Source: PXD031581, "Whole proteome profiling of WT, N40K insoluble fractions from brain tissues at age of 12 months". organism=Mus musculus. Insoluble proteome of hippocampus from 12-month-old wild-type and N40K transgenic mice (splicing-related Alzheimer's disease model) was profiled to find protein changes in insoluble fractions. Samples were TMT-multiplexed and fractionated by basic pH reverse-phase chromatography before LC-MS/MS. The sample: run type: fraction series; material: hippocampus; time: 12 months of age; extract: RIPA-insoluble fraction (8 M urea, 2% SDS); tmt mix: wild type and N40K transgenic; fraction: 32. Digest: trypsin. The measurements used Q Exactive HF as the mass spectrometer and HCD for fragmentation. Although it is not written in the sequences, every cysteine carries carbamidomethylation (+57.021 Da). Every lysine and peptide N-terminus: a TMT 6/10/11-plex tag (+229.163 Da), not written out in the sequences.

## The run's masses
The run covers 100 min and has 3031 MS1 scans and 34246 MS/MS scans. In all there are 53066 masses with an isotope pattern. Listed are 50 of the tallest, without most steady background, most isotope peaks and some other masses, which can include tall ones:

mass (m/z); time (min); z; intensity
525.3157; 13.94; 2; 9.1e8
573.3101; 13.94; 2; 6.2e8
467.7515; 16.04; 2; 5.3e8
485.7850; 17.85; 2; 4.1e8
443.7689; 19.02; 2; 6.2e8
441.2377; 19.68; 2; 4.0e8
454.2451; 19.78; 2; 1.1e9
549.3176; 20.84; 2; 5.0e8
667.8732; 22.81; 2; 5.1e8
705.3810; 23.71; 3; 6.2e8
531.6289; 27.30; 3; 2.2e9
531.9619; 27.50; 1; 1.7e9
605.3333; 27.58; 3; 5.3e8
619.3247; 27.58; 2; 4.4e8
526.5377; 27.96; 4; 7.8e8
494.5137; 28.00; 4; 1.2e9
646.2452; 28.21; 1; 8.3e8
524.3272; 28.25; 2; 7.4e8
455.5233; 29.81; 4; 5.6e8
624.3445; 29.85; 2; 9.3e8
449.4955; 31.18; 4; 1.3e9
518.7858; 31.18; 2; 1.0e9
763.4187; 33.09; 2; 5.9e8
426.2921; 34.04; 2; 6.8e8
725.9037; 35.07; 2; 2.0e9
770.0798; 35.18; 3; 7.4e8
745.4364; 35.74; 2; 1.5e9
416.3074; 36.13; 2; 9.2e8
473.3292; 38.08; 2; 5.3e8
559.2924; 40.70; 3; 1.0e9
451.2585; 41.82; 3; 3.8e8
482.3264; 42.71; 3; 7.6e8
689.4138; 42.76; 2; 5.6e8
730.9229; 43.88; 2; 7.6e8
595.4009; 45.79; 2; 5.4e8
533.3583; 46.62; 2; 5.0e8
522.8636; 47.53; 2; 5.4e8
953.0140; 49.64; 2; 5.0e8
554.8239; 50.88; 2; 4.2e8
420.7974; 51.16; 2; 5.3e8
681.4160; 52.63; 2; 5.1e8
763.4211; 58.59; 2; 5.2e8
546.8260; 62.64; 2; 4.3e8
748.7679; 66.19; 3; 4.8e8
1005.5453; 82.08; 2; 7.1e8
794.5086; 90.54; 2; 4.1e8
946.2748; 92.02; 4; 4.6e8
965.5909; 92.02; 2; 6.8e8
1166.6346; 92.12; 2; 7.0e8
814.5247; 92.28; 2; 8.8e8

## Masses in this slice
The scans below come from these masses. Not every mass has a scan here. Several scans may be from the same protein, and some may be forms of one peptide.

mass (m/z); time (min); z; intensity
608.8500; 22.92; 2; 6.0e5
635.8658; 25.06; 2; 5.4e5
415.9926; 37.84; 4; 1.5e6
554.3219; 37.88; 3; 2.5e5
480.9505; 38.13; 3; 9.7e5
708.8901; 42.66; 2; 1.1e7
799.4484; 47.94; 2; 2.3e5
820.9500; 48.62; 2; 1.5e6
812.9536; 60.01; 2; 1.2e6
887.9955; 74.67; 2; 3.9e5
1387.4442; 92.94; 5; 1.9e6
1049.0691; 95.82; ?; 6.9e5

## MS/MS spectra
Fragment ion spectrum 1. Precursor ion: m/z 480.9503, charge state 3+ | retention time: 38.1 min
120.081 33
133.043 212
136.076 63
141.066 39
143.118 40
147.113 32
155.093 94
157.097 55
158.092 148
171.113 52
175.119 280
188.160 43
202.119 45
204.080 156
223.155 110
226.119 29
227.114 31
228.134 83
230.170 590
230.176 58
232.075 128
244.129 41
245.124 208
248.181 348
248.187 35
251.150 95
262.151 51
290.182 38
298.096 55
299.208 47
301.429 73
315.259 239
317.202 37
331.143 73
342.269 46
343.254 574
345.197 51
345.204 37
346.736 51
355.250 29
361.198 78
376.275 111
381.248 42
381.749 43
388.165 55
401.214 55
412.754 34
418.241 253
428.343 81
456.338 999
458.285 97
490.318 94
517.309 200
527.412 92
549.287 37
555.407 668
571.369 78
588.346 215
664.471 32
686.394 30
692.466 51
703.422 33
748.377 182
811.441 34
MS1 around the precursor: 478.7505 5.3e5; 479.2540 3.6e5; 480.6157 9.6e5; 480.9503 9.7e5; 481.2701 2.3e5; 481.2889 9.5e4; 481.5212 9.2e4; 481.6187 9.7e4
Call: ILVHCAVGVSR via the M+1 peak
Reliability: 99%
From: Dual specificity protein phosphatase 26 (Dusp26, Q9D700)
Identified fragments: immonium C(cam) = 133.043; int AV-CO = 143.118; int VG = 157.097; y1-NH3 = 158.092; int AV = 171.113; y1 = 175.119; int CA-CO = 204.080; int GVS-H2O = 226.119; int AVG = 228.134; cleaved tag = 230.170; int CA = 232.075; int GVS = 244.129; y2-NH3 = 245.124; y2 = 262.151; int HC = 298.096; a1 = 315.259; int CAV = 331.143; b1 = 343.254; b4++ = 346.736; int CAVG = 388.165; y4-NH3 = 401.214; y4 = 418.241; a2 = 428.343; b2 = 456.338; y5 = 517.309; a3 = 527.412; b3 = 555.407; y6 = 588.346; a4 = 664.471; b4 = 692.466; y7 = 748.377

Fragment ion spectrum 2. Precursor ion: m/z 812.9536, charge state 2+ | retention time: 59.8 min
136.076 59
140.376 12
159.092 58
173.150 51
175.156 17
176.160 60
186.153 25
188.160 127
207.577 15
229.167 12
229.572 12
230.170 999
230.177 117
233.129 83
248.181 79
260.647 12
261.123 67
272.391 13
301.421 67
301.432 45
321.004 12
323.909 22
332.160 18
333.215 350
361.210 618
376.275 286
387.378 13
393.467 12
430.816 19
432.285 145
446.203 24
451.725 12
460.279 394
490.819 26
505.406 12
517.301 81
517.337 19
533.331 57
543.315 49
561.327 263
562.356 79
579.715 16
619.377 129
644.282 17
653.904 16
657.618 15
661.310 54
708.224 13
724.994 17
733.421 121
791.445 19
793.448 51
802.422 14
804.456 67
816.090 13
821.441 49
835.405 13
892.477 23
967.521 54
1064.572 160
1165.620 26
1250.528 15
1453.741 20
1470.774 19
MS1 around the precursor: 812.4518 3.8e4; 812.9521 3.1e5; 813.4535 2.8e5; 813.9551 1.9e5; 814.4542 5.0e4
Call: MVTPYANGWK
Reliability: 99%
From: RNA binding protein fox-1 homolog 2 (Rbfox2, Q8BP71)
Identified fragments: immonium Y = 136.076; immonium W = 159.092; cleaved tag = 230.170; int PY-CO = 233.129; int PY = 261.123; int PYA = 332.160; a1 = 333.215; b1 = 361.210; y1 = 376.275; a2 = 432.285; int PYAN = 446.203; b2 = 460.279; a3 = 533.331; b3-H2O = 543.315; b3 = 561.327; y2 = 562.356; y3 = 619.377; y4 = 733.421; a5 = 793.448; y5 = 804.456; b5 = 821.441; b6 = 892.477; y6 = 967.521; y7 = 1064.572; y8 = 1165.620

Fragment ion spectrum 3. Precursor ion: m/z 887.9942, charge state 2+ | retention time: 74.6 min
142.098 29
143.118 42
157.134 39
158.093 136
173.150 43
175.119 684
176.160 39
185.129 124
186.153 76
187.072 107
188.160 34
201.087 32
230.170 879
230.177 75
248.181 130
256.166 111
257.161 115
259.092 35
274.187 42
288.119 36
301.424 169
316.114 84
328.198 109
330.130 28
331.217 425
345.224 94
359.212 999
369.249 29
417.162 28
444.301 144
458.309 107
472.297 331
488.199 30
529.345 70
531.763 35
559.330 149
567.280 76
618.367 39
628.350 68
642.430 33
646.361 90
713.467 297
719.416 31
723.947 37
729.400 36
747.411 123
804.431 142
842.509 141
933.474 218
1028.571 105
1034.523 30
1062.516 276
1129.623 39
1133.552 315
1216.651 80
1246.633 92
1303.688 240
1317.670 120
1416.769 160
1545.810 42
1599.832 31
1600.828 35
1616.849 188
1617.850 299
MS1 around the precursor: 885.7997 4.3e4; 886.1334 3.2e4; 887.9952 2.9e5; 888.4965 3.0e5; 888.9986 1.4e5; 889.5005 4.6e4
Call: EISSTGEEALALAVR
Reliability: 99%
From: Nucleolar protein 6 (Nol6, Q8R5K4)
Identified fragments: int AL-CO = 157.134; y1-NH3 = 158.093; y1 = 175.119; int AL = 185.129; int GE = 187.072; int EA = 201.087; cleaved tag = 230.170; int ALA = 256.166; y2-NH3 = 257.161; int EE = 259.092; y2 = 274.187; int TGE = 288.119; int GEE = 316.114; y3-NH3 = 328.198; int EEA = 330.130; a1 = 331.217; y3 = 345.224; b1 = 359.212; int ALAL = 369.249; int TGEE = 417.162; a2 = 444.301; y4 = 458.309; b2 = 472.297; y5 = 529.345; b3 = 559.330; a4 = 618.367; b4-H2O = 628.350; y6 = 642.430; b4 = 646.361; y7 = 713.467; a5 = 719.416; b5-H2O = 729.400; b5 = 747.411; b6 = 804.431; y8 = 842.509; b7 = 933.474; y10 = 1028.571; a8 = 1034.523; b8 = 1062.516; y11 = 1129.623; b9 = 1133.552; y12 = 1216.651; b10 = 1246.633; y13 = 1303.688; b11 = 1317.670; y14 = 1416.769

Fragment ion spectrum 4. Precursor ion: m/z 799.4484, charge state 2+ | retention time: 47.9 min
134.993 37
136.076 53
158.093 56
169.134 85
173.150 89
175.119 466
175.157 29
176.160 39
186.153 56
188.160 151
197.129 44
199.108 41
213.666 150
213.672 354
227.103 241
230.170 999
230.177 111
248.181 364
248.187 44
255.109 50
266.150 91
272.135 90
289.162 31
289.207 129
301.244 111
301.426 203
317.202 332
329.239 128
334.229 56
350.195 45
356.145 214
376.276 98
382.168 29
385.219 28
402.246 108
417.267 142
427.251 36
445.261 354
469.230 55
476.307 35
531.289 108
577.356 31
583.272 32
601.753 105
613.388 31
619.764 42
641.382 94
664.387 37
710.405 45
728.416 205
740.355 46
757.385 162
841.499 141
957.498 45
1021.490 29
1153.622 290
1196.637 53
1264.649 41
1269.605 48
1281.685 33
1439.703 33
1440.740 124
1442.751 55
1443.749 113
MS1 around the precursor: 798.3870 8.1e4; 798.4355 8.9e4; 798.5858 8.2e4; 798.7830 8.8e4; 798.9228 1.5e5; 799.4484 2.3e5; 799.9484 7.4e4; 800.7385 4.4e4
Call: SQPVSLPEELNR
Reliability: 90%
From: RNA polymerase-associated protein RTF1 homolog (Rtf1, A2AQ19)
Identified fragments: y1-NH3 = 158.093; y1 = 175.119; cleaved tag = 230.170; y2-NH3 = 272.135; y2 = 289.162; a1 = 289.207; b1 = 317.202; int PEE = 356.145; y3-NH3 = 385.219; y3 = 402.246; a2 = 417.267; b2-H2O = 427.251; b2 = 445.261; int LPEE = 469.230; y4 = 531.289; int PEELN = 583.272; a4 = 613.388; b4 = 641.382; b5-H2O = 710.405; b5 = 728.416; y6-NH3 = 740.355; y6 = 757.385; b6 = 841.499; y8 = 957.498; y10 = 1153.622; b9 = 1196.637; y11-NH3 = 1264.649; y11 = 1281.685

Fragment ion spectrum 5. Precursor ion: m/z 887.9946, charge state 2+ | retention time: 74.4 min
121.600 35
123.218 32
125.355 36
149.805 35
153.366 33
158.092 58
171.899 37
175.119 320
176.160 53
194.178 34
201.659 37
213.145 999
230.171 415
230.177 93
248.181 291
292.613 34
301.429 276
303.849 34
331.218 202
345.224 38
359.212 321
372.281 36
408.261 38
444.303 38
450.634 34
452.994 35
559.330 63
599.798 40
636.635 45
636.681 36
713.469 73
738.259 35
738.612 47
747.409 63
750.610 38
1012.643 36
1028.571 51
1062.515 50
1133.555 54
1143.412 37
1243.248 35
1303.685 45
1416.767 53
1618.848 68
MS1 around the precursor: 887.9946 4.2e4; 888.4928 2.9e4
Same precursor as scan 3 and at about the same time. The peaks in common include that scan's b8, b9, y1, y3, y7, y10, y13 and y14.
Call: EISSTGEEALALAVR
Reliability: 99%
From: Nucleolar protein 6 (Nol6, Q8R5K4)
Identified fragments: y1-NH3 = 158.092; y1 = 175.119; cleaved tag = 230.171; a1 = 331.218; y3 = 345.224; b1 = 359.212; a2 = 444.303; b3 = 559.330; y7 = 713.469; b5 = 747.409; y10 = 1028.571; b8 = 1062.515; b9 = 1133.555; y13 = 1303.685; y14 = 1416.767

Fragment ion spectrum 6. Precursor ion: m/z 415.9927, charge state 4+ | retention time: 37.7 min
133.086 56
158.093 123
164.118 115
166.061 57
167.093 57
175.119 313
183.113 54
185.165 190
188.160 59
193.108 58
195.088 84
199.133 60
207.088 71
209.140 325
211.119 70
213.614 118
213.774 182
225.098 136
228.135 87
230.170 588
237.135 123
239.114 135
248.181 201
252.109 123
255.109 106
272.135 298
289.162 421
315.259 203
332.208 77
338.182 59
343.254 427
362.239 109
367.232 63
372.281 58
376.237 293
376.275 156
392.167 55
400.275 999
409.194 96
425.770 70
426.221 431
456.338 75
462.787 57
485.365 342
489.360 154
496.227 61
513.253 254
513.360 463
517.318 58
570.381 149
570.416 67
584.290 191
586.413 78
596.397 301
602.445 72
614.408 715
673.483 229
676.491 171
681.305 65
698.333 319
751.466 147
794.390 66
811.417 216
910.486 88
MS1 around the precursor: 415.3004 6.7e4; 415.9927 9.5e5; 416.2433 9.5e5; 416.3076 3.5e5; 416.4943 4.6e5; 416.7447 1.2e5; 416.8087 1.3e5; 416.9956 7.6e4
Call: LGITHVLNASHNR
Reliability: 99%
From: Dual specificity protein phosphatase 26 (Dusp26, Q9D700)
Identified fragments: y1-NH3 = 158.093; y1 = 175.119; int SH-H2O = 207.088; int HV-CO = 209.140; int TH-CO = 211.119; y3++ = 213.614; int SH = 225.098; int LN = 228.135; cleaved tag = 230.170; int HV = 237.135; int TH = 239.114; int HN = 252.109; y2-NH3 = 272.135; y2 = 289.162; a1 = 315.259; int THV = 338.182; b1 = 343.254; b5-H2O++ = 367.232; a2 = 372.281; b5++ = 376.237; b2 = 400.275; y3-NH3 = 409.194; b6++ = 425.770; y3 = 426.221; a3 = 485.365; y4-NH3 = 496.227; y4 = 513.253; b3 = 513.360; y5 = 584.290; a4 = 586.413; b4-H2O = 596.397; b4 = 614.408; y6-NH3 = 681.305; y6 = 698.333; b5 = 751.466; y7-NH3 = 794.390; y7 = 811.417; y8 = 910.486

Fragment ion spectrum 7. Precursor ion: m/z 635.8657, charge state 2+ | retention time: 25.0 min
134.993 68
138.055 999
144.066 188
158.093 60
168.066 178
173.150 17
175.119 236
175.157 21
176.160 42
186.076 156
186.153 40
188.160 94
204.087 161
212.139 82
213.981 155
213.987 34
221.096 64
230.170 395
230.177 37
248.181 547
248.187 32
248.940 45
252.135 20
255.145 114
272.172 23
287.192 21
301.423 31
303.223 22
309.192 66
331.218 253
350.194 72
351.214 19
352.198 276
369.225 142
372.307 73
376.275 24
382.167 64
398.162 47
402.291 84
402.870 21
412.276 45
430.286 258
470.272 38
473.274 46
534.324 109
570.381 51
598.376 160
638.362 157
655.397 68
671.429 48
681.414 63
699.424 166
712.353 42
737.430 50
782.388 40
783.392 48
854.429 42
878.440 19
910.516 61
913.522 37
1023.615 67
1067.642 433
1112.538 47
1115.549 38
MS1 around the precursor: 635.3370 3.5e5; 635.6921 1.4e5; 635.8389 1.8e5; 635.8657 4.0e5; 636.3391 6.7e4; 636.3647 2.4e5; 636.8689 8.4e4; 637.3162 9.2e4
Call: TVPATPPR with O-linked sugar of composition HexNAc1 (+203.079 Da); the site is not settled
Reliability: 90%
From: SH3-containing GRB2-like protein 3-interacting protein 1 (Sgip1, Q8VD37)
Identified fragments: ox HexNAc fragment = 138.055; ox HexNAc fragment = 144.066; y1-NH3 = 158.093; ox HexNAc-2H2O = 168.066; y1 = 175.119; ox HexNAc-H2O = 186.076; ox HexNAc = 204.087; cleaved tag = 230.170; y2-NH3 = 255.145; y2 = 272.172; a1 = 303.223; b1 = 331.218; y3-H2O = 351.214; y3-NH3 = 352.198; y3 = 369.225; a2 = 402.291; b2-H2O = 412.276; b2 = 430.286; y4 = 470.272; Y0++ = 534.324; a4 = 570.381; b4 = 598.376; y6 = 638.362; a5 = 671.429; b5-H2O = 681.414; b5 = 699.424; y7 = 737.430; Y0 = 1067.642

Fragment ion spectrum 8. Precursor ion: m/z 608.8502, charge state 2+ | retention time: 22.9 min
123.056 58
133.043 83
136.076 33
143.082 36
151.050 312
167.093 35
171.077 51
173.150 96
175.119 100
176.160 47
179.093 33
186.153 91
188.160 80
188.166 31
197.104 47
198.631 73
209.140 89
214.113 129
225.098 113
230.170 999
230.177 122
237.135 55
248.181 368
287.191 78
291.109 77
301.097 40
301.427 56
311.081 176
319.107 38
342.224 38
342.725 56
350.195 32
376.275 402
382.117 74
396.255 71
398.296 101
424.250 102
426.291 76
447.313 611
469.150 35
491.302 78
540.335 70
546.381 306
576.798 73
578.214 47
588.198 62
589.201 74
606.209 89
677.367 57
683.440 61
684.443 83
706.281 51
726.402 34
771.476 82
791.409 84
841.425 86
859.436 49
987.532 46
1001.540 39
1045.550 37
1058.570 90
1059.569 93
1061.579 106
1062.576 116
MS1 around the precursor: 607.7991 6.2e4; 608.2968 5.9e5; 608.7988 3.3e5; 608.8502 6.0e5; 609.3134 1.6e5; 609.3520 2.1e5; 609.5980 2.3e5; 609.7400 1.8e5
Call: PVNGEDK
Reliability: 25%
From: Protein LSM14 homolog A (Lsm14a, Q8K2F8), if the peptide is right
Identified fragments: cleaved tag = 230.170; y1 = 376.275; a2 = 398.296; b2 = 426.291; y2 = 491.302; b3 = 540.335; y4 = 677.367; b5 = 726.402; y5 = 791.409; b6 = 841.425

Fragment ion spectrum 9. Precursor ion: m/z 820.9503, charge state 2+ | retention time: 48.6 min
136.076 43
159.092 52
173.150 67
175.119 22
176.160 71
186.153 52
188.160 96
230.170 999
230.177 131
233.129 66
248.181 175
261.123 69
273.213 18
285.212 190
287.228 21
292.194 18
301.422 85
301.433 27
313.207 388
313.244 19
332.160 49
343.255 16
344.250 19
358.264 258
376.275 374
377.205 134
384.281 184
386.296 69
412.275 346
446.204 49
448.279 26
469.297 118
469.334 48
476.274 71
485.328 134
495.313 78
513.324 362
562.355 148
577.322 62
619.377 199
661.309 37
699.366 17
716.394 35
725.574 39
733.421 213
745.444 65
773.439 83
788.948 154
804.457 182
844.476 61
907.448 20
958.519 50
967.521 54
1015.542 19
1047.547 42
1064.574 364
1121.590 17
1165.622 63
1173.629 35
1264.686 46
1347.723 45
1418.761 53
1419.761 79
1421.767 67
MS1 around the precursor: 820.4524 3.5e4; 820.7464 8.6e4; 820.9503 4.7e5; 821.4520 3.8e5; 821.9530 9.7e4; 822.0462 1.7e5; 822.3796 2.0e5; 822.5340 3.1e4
Relative to scan 2, the neutral mass is about 15.99 Da heavier. Shared peaks include that scan's y1, y2, y3, y4, y5, y6, y7 and y8. Moved by the same mass: that scan's b1 to 377.205, b2 to 476.274, b3 to 577.322.
Call: M(+15.99)VTPYANGWK
Reliability: 99%
From: RNA binding protein fox-1 homolog 2 (Rbfox2, Q8BP71)
Identified fragments: immonium Y = 136.076; immonium W = 159.092; cleaved tag = 230.170; int PYA = 332.160; y1-H2O = 358.264; y1 = 376.275; b1 = 377.205; b2-CH4SO = 412.275; int PYAN = 446.204; a2 = 448.279; b2 = 476.274; b3-CH4SO = 513.324; y2 = 562.355; b3 = 577.322; y3 = 619.377; y4-NH3 = 716.394; y4 = 733.421; b5-CH4SO = 773.439; p-CH4SO++ = 788.948; y5 = 804.457; b6-CH4SO = 844.476; b7-CH4SO = 958.519; y6 = 967.521; b8-CH4SO = 1015.542; y7-NH3 = 1047.547; y7 = 1064.574; y8 = 1165.622; y9 = 1264.686

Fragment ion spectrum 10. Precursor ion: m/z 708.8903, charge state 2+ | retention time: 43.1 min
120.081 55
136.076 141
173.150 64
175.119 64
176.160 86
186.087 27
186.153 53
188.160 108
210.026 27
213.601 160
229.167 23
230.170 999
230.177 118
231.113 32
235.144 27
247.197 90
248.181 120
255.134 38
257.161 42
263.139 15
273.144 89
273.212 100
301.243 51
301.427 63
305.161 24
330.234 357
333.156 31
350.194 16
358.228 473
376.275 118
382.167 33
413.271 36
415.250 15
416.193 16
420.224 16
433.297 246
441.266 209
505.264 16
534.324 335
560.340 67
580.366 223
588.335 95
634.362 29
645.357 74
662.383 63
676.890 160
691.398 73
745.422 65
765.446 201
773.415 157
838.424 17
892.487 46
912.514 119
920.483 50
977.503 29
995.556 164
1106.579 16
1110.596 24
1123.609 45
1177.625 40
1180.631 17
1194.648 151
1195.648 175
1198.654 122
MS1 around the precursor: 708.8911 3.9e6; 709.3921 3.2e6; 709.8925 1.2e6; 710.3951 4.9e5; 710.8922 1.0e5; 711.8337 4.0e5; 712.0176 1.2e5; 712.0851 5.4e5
Call: QM(+15.99)FGQFGK
Reliability: 99%
From: RNA binding protein fox-1 homolog 2 (Rbfox2, Q8BP71) (or a close relative)
Identified fragments: immonium F = 120.081; cleaved tag = 230.170; a1 = 330.234; int FGQ = 333.156; b1 = 358.228; y1 = 376.275; y2 = 433.297; b2-CH4SO = 441.266; b2 = 505.264; y3 = 580.366; b3-CH4SO = 588.335; b4-CH4SO = 645.357; p-CH4SO++ = 676.890; y4-NH3 = 691.398; y5 = 765.446; b5-CH4SO = 773.415; y6 = 912.514; b6-CH4SO = 920.483; b7-CH4SO = 977.503; y7-CH4SO = 995.556

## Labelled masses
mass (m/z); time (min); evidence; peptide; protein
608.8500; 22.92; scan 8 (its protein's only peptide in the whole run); PVNGEDK (only a guess); Lsm14a, if the peptide is right (rests on one peptide)
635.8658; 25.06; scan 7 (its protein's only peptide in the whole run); TVPATPPR, carrying O-linked sugar of composition HexNAc1 (+203.079 Da) at an undetermined site; Sgip1 (rests on one peptide)
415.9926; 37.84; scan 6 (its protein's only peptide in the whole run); LGITHVLNASHNR; Dusp26 (rests on one peptide)
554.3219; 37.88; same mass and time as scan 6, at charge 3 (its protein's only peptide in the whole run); LGITHVLNASHNR; Dusp26 (rests on one peptide)
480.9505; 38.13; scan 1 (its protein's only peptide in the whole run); ILVHCAVGVSR via the M+1 peak; Dusp26 (rests on one peptide)
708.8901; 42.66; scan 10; QM(+15.99)FGQFGK; Rbfox2 (or a close relative)
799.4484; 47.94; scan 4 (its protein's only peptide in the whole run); SQPVSLPEELNR; Rtf1 (rests on one peptide)
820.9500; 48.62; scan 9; M(+15.99)VTPYANGWK; Rbfox2
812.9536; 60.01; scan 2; MVTPYANGWK; Rbfox2
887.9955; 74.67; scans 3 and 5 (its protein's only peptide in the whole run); EISSTGEEALALAVR; Nol6 (rests on one peptide)
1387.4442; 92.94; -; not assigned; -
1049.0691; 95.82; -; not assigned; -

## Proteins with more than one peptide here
- Scans 1 and 6: 2 peptides of Dual specificity protein phosphatase 26 (Dusp26, Q9D700). These scans cover residues 86-98 and 148-158 of its 211 residues.
- Scans 2, 9 and 10: 2 peptides of RNA binding protein fox-1 homolog 2 (Rbfox2, Q8BP71). These scans cover residues 198-205 and 264-273 of its 449 residues. 1 of the peptides could also come from a close relative.